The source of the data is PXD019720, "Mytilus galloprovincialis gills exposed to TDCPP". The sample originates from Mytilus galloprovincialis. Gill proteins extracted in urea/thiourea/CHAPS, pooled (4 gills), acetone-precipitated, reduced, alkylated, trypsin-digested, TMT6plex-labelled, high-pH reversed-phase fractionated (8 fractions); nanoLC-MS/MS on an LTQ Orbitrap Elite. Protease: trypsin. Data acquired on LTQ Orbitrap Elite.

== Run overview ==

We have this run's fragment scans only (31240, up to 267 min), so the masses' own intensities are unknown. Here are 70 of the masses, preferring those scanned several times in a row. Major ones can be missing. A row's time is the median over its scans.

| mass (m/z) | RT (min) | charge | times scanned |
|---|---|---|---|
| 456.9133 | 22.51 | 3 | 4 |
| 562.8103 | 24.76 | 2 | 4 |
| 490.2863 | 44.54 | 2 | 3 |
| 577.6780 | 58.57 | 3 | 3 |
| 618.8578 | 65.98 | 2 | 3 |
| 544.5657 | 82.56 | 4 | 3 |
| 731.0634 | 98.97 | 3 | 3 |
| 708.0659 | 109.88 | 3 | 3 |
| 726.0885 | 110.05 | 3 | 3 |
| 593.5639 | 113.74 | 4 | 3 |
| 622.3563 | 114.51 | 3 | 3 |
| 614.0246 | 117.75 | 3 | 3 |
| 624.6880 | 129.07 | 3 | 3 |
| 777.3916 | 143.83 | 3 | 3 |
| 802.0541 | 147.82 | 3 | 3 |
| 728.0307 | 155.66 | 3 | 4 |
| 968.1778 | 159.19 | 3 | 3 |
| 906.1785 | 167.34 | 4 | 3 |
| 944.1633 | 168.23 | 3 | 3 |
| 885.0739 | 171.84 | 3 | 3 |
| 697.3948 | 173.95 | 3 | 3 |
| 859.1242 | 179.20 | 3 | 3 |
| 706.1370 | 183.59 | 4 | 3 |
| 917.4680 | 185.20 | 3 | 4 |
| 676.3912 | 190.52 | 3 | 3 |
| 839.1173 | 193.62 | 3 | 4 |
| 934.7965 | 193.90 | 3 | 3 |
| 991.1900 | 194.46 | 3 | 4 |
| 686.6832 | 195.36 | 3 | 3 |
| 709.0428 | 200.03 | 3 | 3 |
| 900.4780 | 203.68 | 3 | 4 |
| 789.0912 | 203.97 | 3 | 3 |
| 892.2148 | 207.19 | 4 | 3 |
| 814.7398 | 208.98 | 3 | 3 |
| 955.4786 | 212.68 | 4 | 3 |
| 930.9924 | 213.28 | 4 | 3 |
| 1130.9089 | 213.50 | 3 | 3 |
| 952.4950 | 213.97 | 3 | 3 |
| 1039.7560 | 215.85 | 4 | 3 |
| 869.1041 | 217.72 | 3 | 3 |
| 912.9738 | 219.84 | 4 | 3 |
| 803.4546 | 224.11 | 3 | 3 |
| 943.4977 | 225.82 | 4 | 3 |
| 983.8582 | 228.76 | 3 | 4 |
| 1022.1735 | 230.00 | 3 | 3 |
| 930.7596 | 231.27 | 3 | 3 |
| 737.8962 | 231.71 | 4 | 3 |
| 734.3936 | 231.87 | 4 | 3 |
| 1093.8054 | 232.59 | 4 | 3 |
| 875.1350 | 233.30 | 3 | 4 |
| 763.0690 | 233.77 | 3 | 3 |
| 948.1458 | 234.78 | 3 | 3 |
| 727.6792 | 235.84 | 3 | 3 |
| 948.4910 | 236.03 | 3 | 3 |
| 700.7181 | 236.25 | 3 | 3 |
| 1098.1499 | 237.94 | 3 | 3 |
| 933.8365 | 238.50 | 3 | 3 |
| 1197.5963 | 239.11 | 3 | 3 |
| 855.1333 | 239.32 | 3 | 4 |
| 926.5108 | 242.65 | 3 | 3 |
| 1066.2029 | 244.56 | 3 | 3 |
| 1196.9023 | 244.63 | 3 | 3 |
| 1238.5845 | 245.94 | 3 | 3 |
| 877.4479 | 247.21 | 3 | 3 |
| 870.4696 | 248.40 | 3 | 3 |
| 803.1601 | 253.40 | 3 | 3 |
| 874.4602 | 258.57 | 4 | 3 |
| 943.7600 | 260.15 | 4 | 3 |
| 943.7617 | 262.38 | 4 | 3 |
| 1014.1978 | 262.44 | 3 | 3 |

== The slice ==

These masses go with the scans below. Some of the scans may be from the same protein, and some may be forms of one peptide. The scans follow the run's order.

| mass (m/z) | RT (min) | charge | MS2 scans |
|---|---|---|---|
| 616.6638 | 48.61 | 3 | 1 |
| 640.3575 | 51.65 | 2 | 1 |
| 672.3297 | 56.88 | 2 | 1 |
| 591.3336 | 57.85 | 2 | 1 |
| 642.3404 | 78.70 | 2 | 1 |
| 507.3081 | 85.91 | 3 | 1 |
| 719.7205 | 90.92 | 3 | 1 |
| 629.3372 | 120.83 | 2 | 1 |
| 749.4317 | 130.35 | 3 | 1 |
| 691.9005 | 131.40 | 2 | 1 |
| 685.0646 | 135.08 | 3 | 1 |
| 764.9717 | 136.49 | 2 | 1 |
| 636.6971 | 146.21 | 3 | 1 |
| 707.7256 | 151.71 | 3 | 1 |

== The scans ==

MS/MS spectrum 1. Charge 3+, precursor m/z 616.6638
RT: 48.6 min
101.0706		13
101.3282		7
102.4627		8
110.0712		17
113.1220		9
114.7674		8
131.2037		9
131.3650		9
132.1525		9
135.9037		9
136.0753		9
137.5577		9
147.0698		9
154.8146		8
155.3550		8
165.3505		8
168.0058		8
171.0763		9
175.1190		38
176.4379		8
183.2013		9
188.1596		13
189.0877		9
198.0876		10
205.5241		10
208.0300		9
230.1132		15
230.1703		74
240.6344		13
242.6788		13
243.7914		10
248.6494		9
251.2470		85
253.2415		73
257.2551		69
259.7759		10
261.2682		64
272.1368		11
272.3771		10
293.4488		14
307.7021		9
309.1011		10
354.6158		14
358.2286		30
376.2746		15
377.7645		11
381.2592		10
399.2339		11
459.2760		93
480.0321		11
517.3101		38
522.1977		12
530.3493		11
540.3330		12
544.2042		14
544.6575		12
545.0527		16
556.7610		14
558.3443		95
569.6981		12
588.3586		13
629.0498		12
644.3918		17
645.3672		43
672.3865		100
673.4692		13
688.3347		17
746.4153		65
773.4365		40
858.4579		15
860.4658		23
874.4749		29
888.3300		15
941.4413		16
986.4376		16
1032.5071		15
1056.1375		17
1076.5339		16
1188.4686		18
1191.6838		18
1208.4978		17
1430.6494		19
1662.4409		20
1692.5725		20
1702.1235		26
Top hit: [TMT6plex]-QTVNTSNQTQTIQR
Match probability: 99%
From: Coiled-coil domain-containing protein 170 (MGAL_10B083858, A0A8B6BSQ3)
Assignments: 175.1190 y1 | 517.3101 y4 | 645.3672 y5 | 746.4153 y6 | 874.4749 y7 | 358.2286 b1 | 459.2760 b2 | 558.3443 b3 | 672.3865 b4 | 773.4365 b5 | 860.4658 b6 | 399.2339 y3-NH3 | 540.3330 b3-H2O | 530.3493 a3 | 644.3918 a4 | 101.0706 imm. Q | 230.1703 tag ion

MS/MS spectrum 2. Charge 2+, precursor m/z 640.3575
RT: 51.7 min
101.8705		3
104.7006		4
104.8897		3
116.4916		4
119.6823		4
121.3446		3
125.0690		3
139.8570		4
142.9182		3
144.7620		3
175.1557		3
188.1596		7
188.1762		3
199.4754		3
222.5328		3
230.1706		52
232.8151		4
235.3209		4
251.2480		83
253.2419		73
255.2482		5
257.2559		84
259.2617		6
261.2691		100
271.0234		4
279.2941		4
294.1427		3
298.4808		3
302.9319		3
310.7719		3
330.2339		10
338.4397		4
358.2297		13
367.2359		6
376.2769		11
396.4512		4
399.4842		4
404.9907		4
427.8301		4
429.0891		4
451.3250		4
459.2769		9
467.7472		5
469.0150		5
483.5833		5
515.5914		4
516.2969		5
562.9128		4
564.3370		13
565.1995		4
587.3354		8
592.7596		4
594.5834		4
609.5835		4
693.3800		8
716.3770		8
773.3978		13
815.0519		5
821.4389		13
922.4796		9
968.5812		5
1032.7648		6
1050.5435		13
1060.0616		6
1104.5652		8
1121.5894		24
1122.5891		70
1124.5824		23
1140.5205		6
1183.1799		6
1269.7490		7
Top hit: [TMT6plex]-QTGAEGMK[TMT6plex]
Match probability: 90%
From: Myosin XVIII (MGAL_10B019248, A0A8B6FHP7)
Assignments: 376.2769 y1 | 564.3370 y3 | 693.3800 y4 | 821.4389 y6 | 922.4796 y7 | 358.2297 b1 | 459.2769 b2 | 516.2969 b3 | 587.3354 b4 | 716.3770 b5 | 773.3978 b6 | 330.2339 a1 | 230.1706 tag ion

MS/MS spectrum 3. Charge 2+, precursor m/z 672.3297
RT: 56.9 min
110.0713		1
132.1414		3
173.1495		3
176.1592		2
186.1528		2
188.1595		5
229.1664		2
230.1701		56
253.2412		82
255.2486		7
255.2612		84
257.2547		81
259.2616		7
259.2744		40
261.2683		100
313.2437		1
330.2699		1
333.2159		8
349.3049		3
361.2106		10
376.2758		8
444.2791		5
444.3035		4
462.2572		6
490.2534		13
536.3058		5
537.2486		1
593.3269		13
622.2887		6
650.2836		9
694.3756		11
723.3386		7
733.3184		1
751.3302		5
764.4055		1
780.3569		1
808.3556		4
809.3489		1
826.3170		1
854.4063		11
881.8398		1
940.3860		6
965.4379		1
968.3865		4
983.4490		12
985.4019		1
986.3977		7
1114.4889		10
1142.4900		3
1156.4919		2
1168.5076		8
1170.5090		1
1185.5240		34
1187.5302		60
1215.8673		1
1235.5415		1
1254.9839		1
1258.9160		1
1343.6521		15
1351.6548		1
Top hit: [TMT6plex]-MEC[Carbamidomethyl]TGC[Carbamidomethyl]K[TMT6plex]
Match probability: 99%
From: E3 ubiquitin-protein ligase NRDP1 (MGAL_10B069036, A0A8B6DH00)
Assignments: 376.2758 y1 | 536.3058 y2 | 593.3269 y3 | 694.3756 y4 | 854.4063 y5 | 983.4490 y6 | 361.2106 b1 | 490.2534 b2 | 650.2836 b3 | 751.3302 b4 | 808.3556 b5 | 968.3865 b6 | 965.4379 y6-H2O | 733.3184 b4-H2O | 333.2159 a1 | 462.2572 a2 | 622.2887 a3 | 723.3386 a4 | 780.3569 a5 | 940.3860 a6 | 1343.6521 precursor | 230.1701 tag ion

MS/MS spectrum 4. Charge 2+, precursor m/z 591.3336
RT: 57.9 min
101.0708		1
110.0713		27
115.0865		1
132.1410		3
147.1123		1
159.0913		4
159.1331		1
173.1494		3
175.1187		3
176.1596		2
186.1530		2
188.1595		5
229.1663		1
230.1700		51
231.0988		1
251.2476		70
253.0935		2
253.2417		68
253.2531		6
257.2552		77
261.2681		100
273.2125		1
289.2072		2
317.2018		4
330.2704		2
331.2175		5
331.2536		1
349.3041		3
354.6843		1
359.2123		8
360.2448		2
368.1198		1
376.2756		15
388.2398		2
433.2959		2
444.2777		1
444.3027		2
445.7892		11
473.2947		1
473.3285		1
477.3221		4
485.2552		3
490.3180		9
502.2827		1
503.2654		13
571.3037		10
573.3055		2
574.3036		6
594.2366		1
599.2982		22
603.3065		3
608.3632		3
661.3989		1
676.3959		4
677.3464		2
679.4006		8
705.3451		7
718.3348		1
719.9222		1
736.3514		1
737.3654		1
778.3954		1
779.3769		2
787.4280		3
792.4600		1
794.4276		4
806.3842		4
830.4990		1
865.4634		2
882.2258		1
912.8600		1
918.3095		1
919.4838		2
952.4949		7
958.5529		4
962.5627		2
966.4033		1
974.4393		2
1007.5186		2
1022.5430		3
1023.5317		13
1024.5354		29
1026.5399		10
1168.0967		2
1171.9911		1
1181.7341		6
Top hit: [TMT6plex]-SADAMTK[TMT6plex]
Match probability: 90%
From: Synaptobrevin homolog YKT6 (MGAL_10B088148, A0A8B6HCS6)
Assignments: 376.2756 y1 | 477.3221 y2 | 608.3632 y3 | 679.4006 y4 | 794.4276 y5 | 865.4634 y6 | 317.2018 b1 | 388.2398 b2 | 503.2654 b3 | 574.3036 b4 | 705.3451 b5 | 806.3842 b6 | 485.2552 b3-H2O | 289.2072 a1 | 360.2448 a2 | 677.3464 a5 | 778.3954 a6 | 230.1700 tag ion

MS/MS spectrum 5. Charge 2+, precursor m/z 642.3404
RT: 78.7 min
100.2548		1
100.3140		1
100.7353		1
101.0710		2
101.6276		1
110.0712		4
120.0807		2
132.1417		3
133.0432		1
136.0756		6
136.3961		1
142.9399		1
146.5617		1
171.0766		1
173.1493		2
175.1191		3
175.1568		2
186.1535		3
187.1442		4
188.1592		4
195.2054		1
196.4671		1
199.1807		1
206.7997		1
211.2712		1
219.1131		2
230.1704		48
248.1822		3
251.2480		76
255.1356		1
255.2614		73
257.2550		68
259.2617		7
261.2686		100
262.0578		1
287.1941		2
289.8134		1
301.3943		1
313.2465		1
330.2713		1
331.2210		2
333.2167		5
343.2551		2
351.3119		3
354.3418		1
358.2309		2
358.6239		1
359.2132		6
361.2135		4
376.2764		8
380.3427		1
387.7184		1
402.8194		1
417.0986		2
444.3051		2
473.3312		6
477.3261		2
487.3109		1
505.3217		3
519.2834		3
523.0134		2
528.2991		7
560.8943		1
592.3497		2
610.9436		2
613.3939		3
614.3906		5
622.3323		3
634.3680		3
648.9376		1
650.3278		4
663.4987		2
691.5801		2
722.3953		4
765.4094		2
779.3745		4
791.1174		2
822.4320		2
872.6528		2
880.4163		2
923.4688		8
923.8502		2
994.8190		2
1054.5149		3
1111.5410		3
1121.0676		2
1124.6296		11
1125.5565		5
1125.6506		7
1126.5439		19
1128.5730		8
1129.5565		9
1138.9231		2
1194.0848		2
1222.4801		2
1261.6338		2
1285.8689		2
Top hit: [TMT6plex]-MTGMEEK[TMT6plex]
Match probability: 90%
From: Coiled-coil domain-containing protein 170 (MGAL_10B083858, A0A8B6BSQ3)
Assignments: 376.2764 y1 | 505.3217 y2 | 634.3680 y3 | 765.4094 y4 | 822.4320 y5 | 923.4688 y6 | 361.2135 b1 | 519.2834 b3 | 650.3278 b4 | 779.3745 b5 | 487.3109 y2-H2O | 333.2167 a1 | 622.3323 a4 | 230.1704 tag ion

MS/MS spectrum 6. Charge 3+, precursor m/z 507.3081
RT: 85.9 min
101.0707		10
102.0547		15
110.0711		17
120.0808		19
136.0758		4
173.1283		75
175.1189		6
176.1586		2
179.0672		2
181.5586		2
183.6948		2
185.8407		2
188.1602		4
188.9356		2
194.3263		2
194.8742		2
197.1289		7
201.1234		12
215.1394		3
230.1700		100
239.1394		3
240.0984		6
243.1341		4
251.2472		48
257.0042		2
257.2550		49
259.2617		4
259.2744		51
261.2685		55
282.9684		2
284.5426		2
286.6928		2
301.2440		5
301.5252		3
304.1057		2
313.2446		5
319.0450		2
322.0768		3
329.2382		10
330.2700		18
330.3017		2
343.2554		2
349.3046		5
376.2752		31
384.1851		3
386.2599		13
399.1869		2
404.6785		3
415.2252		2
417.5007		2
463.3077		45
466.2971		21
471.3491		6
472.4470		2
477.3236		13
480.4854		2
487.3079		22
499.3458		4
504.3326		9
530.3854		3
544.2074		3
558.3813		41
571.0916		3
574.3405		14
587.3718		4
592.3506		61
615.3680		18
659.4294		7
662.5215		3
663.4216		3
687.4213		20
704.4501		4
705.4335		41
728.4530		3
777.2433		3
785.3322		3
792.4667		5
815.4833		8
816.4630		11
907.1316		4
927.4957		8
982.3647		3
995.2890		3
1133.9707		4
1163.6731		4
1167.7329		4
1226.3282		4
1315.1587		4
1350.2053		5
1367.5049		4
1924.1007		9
Top hit: SLK[TMT6plex]EQLESK[TMT6plex]
Match probability: 99%
From: Coiled-coil domain-containing protein 170 (MGAL_10B083858, A0A8B6BSQ3)
Assignments: 376.2752 y1 | 463.3077 y2 | 592.3506 y3 | 705.4335 y4 | 201.1234 b2 | 558.3813 b3 | 687.4213 b4 | 815.4833 b5 | 574.3405 y3-H2O | 816.4630 y5-NH3 | 173.1283 a2 | 530.3854 a3 | 659.4294 a4 | 615.3680 int K[TMT6plex]EQ | 728.4530 int LK[TMT6plex]EQ | 101.0707 imm. Q | 102.0547 imm. E | 230.1700 tag ion

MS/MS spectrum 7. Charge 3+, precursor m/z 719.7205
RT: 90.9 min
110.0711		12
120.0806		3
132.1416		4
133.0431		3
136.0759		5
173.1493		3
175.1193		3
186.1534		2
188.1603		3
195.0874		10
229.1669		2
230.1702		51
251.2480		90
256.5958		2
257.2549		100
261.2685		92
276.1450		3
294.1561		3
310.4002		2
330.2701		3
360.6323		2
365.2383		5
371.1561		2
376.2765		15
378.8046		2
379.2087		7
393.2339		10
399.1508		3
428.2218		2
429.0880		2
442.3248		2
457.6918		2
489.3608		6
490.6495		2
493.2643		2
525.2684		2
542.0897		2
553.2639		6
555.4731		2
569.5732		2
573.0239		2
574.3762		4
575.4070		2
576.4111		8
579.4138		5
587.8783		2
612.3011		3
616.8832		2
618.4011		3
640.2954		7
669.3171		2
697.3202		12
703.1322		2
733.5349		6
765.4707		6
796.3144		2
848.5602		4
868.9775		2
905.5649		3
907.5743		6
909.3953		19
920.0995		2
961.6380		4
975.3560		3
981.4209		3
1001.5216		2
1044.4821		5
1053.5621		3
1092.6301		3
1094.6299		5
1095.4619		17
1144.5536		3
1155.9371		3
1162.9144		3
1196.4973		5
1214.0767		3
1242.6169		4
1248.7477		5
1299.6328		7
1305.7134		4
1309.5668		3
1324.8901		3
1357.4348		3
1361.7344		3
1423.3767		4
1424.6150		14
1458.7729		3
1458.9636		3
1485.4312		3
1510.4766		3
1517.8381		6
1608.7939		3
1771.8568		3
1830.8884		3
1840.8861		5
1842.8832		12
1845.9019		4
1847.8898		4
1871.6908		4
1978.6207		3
Top hit: [TMT6plex]-YC[Carbamidomethyl]SGPDADTLDK[TMT6plex]K[TMT6plex]
Match probability: 99%
From: Dystonin (MGAL_10B005240, A0A8B6H9N8)
Assignments: 376.2765 y1 | 733.5349 y2 | 848.5602 y3 | 961.6380 y4 | 1248.7477 y7 | 1517.8381 y10 | 393.2339 b1 | 553.2639 b2 | 640.2954 b3 | 697.3202 b4 | 909.3953 b6 | 1095.4619 b8 | 1196.4973 b9 | 1424.6150 b11 | 365.2383 a1 | 525.2684 a2 | 612.3011 a3 | 669.3171 a4 | 133.0431 imm. C(cam) | 136.0759 imm. Y | 230.1702 tag ion

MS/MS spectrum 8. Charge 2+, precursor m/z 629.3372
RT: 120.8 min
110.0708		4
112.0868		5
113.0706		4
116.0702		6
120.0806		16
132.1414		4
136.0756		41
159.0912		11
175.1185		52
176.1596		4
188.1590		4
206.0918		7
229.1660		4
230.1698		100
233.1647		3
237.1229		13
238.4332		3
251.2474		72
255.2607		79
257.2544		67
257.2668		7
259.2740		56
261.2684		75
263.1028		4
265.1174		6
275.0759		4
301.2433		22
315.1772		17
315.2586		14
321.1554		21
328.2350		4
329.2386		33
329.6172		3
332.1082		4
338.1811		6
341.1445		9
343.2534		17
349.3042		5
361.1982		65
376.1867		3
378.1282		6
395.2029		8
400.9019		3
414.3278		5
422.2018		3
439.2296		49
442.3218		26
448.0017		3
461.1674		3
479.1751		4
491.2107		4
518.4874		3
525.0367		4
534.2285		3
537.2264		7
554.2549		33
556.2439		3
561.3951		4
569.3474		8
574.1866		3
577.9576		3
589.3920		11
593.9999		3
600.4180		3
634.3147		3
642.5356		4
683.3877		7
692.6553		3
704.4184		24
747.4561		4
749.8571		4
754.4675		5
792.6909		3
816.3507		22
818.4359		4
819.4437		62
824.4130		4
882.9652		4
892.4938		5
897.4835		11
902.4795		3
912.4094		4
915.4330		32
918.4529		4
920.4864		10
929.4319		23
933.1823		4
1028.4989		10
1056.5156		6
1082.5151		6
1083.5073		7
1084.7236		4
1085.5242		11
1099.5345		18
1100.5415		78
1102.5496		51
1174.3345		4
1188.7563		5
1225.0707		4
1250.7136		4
Top hit: [TMT6plex]-VIFDDTYR
Match probability: 99%
From: Coiled-coil domain-containing protein 170 (MGAL_10B083858, A0A8B6BSQ3)
Assignments: 175.1185 y1 | 338.1811 y2 | 439.2296 y3 | 554.2549 y4 | 816.3507 y6 | 929.4319 y7 | 329.2386 b1 | 442.3218 b2 | 589.3920 b3 | 704.4184 b4 | 819.4437 b5 | 920.4864 b6 | 321.1554 y2-NH3 | 422.2018 y3-NH3 | 537.2264 y4-NH3 | 912.4094 y7-NH3 | 902.4795 b6-H2O | 301.2433 a1 | 414.3278 a2 | 561.3951 a3 | 892.4938 a6 | 332.1082 int DDT | 376.1867 int IFD | 378.1282 int FDD | 479.1751 int FDDT | 491.2107 int IFDD | 112.0868 imm. R-NH3 | 120.0806 imm. F | 136.0756 imm. Y | 230.1698 tag ion

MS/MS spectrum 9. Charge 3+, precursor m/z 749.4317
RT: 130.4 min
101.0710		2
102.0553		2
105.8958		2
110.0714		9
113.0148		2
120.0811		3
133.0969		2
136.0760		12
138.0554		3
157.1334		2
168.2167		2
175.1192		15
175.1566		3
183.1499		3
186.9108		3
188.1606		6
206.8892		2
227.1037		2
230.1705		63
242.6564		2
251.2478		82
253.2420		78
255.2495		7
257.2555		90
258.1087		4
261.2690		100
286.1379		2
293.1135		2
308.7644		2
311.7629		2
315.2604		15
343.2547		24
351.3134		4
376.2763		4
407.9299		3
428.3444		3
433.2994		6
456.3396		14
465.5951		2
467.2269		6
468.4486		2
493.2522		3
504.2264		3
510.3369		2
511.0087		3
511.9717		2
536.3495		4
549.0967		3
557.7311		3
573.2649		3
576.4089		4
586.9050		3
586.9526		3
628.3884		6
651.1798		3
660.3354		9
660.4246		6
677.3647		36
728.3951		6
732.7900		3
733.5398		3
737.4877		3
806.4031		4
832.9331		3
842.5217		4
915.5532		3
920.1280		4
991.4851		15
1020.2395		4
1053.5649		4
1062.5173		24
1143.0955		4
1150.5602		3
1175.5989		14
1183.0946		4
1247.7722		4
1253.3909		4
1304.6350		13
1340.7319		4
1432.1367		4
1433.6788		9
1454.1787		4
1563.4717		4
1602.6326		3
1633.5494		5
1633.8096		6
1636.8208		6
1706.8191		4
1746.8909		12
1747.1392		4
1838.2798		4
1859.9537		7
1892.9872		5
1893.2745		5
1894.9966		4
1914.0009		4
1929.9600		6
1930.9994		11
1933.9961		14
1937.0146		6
Top hit: [TMT6plex]-ILK[TMT6plex]EEIAGQEPLYER
Match probability: 99%
From: Dystonin (MGAL_10B005240, A0A8B6H9N8)
Assignments: 175.1192 y1 | 467.2269 y3 | 677.3647 y5 | 806.4031 y6 | 991.4851 y8 | 1062.5173 y9 | 1175.5989 y10 | 1304.6350 y11 | 1433.6788 y12 | 343.2547 b1 | 456.3396 b2 | 536.3495 b5++ | 660.3354 y5-NH3 | 315.2604 a1 | 428.3444 a2 | 101.0710 imm. Q | 102.0553 imm. E | 136.0760 imm. Y | 230.1705 tag ion

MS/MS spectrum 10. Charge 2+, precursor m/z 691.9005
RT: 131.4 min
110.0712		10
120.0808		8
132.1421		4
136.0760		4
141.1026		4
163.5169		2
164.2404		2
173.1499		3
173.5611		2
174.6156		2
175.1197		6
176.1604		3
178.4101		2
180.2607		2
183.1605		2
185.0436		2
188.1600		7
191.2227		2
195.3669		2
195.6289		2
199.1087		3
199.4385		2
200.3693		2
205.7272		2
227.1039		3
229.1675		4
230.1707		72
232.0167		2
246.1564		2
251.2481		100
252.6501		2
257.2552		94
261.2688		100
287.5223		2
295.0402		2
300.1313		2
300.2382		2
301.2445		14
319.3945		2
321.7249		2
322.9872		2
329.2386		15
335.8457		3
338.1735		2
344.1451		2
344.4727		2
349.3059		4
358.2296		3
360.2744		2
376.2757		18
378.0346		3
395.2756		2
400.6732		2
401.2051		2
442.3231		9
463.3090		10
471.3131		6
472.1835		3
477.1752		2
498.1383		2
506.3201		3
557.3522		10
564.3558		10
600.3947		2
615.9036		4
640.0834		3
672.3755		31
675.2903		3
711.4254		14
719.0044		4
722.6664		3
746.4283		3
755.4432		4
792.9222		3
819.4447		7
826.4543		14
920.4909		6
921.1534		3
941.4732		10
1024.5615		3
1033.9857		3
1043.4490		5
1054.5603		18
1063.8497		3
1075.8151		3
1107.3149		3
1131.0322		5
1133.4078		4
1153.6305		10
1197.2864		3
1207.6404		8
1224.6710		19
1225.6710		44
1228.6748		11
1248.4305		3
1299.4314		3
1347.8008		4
Top hit: [TMT6plex]-VLDDFTSK[TMT6plex]
Match probability: 99%
From: Synaptobrevin homolog YKT6 (MGAL_10B088148, A0A8B6HCS6)
Assignments: 376.2757 y1 | 463.3090 y2 | 564.3558 y3 | 711.4254 y4 | 826.4543 y5 | 941.4732 y6 | 1054.5603 y7 | 329.2386 b1 | 442.3231 b2 | 557.3522 b3 | 672.3755 b4 | 819.4447 b5 | 920.4909 b6 | 301.2445 a1 | 344.1451 int LDD | 120.0808 imm. F | 230.1707 tag ion

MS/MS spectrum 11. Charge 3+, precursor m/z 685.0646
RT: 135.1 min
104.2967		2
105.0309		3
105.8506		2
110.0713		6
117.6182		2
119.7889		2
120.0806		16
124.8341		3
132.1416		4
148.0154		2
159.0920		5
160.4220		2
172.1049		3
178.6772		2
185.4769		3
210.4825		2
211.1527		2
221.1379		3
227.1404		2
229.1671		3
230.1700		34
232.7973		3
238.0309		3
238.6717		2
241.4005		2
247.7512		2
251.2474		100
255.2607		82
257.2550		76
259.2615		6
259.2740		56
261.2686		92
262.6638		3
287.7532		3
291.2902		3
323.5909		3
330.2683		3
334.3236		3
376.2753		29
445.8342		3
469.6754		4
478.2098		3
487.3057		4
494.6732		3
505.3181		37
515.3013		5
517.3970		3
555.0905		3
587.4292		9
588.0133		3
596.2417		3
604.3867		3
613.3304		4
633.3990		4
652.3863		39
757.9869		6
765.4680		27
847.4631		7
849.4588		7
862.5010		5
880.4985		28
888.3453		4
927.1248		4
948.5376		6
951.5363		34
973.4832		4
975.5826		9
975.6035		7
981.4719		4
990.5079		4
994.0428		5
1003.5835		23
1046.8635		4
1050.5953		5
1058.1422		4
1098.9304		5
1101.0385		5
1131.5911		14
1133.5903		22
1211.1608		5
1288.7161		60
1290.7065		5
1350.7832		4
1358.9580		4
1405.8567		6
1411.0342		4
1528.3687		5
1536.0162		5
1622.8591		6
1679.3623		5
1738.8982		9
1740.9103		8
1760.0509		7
Top hit: [TMT6plex]-K[TMT6plex]AESEVADLFEK[TMT6plex]
Match probability: 99%
From: Coiled-coil domain-containing protein 170 (MGAL_10B083858, A0A8B6BSQ3)
Assignments: 376.2753 y1 | 505.3181 y2 | 652.3863 y3 | 765.4680 y4 | 880.4985 y5 | 951.5363 y6 | 1050.5953 y7 | 587.4292 b1 | 1003.5835 b5 | 1288.7161 b8 | 487.3057 y2-H2O | 975.5826 a5 | 120.0806 imm. F | 230.1700 tag ion

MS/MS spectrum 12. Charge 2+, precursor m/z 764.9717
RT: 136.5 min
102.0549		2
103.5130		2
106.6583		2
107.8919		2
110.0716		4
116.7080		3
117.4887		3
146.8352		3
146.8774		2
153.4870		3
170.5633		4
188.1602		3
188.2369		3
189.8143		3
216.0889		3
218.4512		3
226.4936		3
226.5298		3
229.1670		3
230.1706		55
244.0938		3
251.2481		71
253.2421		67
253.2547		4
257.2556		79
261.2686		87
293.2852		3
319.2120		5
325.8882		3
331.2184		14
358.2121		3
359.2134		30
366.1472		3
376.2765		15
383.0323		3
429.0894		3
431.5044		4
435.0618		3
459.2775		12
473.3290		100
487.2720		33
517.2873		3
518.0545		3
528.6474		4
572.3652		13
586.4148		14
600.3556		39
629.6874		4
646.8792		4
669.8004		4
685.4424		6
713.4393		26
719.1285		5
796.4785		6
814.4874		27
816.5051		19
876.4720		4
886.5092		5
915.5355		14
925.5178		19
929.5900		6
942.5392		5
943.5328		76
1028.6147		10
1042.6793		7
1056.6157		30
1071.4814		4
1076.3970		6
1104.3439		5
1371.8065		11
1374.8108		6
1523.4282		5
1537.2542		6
Top hit: [TMT6plex]-EQLLTEIPK[TMT6plex]
Match probability: 99%
From: D-3-phosphoglycerate dehydrogenase (MGAL_10B088434, A0A8B6CAF7)
Assignments: 376.2765 y1 | 473.3290 y2 | 586.4148 y3 | 816.5051 y5 | 929.5900 y6 | 1042.6793 y7 | 359.2134 b1 | 487.2720 b2 | 600.3556 b3 | 713.4393 b4 | 814.4874 b5 | 943.5328 b6 | 1056.6157 b7 | 796.4785 b5-H2O | 925.5178 b6-H2O | 331.2184 a1 | 459.2775 a2 | 572.3652 a3 | 685.4424 a4 | 915.5355 a6 | 1028.6147 a7 | 102.0549 imm. E | 230.1706 tag ion

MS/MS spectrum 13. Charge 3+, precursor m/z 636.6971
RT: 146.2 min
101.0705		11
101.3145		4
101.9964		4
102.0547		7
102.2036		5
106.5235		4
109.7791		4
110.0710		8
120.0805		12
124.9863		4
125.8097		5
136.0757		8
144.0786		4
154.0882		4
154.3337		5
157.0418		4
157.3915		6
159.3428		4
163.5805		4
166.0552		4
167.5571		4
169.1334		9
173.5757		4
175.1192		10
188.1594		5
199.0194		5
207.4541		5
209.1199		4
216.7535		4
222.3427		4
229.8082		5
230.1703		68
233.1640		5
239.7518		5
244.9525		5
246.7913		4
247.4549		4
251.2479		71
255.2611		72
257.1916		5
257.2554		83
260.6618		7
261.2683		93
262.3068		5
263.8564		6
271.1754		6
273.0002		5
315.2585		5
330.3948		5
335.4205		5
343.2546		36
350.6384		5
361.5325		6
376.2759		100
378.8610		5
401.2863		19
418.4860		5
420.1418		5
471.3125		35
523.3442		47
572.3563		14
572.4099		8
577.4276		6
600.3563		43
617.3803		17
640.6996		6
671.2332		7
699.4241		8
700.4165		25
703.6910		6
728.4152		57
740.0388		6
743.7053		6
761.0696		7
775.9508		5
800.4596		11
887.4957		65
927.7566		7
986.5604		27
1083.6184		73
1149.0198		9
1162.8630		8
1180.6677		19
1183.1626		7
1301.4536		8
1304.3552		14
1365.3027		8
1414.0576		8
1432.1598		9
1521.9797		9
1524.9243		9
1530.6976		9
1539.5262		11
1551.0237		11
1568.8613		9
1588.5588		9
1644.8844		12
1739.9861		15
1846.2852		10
Top hit: [TMT6plex]-IQEQPPVSGNLDLLR
Match probability: 99%
From: Dystonin (MGAL_10B005240, A0A8B6H9N8)
Assignments: 175.1192 y1 | 401.2863 y3 | 800.4596 y7 | 887.4957 y8 | 986.5604 y9 | 1083.6184 y10 | 1180.6677 y11 | 343.2546 b1 | 471.3125 b2 | 600.3563 b3 | 728.4152 b4 | 271.1754 y2-NH3 | 315.2585 a1 | 572.3563 a3 | 700.4165 a4 | 101.0705 imm. Q | 102.0547 imm. E | 230.1703 tag ion

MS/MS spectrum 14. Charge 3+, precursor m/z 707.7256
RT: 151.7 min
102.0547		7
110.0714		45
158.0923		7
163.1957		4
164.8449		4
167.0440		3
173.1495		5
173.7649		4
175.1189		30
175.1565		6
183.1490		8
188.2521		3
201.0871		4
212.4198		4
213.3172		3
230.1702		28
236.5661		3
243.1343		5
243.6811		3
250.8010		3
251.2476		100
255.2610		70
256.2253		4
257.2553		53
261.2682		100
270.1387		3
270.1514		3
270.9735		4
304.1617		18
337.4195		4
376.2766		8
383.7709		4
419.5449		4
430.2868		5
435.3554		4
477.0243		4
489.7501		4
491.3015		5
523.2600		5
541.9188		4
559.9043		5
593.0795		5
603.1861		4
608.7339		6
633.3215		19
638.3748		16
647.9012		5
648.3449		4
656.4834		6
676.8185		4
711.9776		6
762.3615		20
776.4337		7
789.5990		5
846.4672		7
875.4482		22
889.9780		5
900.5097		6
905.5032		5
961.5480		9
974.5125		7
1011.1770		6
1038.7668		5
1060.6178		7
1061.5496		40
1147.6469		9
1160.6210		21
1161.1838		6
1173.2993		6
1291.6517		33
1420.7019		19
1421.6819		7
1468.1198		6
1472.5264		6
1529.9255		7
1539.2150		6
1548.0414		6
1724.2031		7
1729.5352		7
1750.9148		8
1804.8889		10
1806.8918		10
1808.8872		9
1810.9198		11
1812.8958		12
Top hit: [TMT6plex]-NK[TMT6plex]EMVSVIESLEER
Match probability: 99%
From: Coiled-coil domain-containing protein 170 (MGAL_10B083858, A0A8B6BSQ3)
Assignments: 175.1189 y1 | 304.1617 y2 | 633.3215 y5 | 762.3615 y6 | 875.4482 y7 | 974.5125 y8 | 1061.5496 y9 | 1160.6210 y10 | 1291.6517 y11 | 1420.7019 y12 | 961.5480 b4 | 1060.6178 b5 | 1147.6469 b6 | 158.0923 y1-NH3 | 900.5097 b12-H2O++ | 102.0547 imm. E | 230.1702 tag ion

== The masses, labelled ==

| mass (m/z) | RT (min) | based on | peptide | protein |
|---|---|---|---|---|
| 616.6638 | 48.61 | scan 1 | [TMT6plex]-QTVNTSNQTQTIQR | Coiled-coil domain-containing protein 170 (A0A8B6BSQ3) |
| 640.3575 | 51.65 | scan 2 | [TMT6plex]-QTGAEGMK[TMT6plex] | Myosin XVIII (A0A8B6FHP7) |
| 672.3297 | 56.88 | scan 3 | [TMT6plex]-MEC[Carbamidomethyl]TGC[Carbamidomethyl]K[TMT6plex] | E3 ubiquitin-protein ligase NRDP1 (A0A8B6DH00) |
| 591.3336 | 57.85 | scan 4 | [TMT6plex]-SADAMTK[TMT6plex] | Synaptobrevin homolog YKT6 (A0A8B6HCS6) |
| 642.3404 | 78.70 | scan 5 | [TMT6plex]-MTGMEEK[TMT6plex] | Coiled-coil domain-containing protein 170 (A0A8B6BSQ3) |
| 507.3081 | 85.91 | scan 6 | SLK[TMT6plex]EQLESK[TMT6plex] | Coiled-coil domain-containing protein 170 (A0A8B6BSQ3) |
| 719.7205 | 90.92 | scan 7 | [TMT6plex]-YC[Carbamidomethyl]SGPDADTLDK[TMT6plex]K[TMT6plex] | Dystonin (A0A8B6H9N8) |
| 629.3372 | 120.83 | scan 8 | [TMT6plex]-VIFDDTYR | Coiled-coil domain-containing protein 170 (A0A8B6BSQ3) |
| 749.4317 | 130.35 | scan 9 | [TMT6plex]-ILK[TMT6plex]EEIAGQEPLYER | Dystonin (A0A8B6H9N8) |
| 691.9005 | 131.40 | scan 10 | [TMT6plex]-VLDDFTSK[TMT6plex] | Synaptobrevin homolog YKT6 (A0A8B6HCS6) |
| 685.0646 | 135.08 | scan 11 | [TMT6plex]-K[TMT6plex]AESEVADLFEK[TMT6plex] | Coiled-coil domain-containing protein 170 (A0A8B6BSQ3) |
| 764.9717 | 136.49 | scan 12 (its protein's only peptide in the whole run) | [TMT6plex]-EQLLTEIPK[TMT6plex] | D-3-phosphoglycerate dehydrogenase (A0A8B6CAF7) (rests on one peptide) |
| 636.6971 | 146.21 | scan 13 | [TMT6plex]-IQEQPPVSGNLDLLR | Dystonin (A0A8B6H9N8) |
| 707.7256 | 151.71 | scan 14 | [TMT6plex]-NK[TMT6plex]EMVSVIESLEER | Coiled-coil domain-containing protein 170 (A0A8B6BSQ3) |

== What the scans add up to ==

- Scans 1, 5, 6, 8, 11 and 14: 6 peptides of Coiled-coil domain-containing protein 170 (MGAL_10B083858, A0A8B6BSQ3). These scans cover residues 28-35, 464-477, 501-512, 597-605, 616-622 and 821-834 of its 861 residues.
- Scans 4 and 10: 2 peptides of Synaptobrevin homolog YKT6 (MGAL_10B088148, A0A8B6HCS6). These scans cover residues 98-105 and 136-142 of its 199 residues.
- Scans 7, 9 and 13: 3 peptides of Dystonin (MGAL_10B005240, A0A8B6H9N8). These scans cover residues 2629-2643, 2783-2797 and 3482-3494 of its 5335 residues.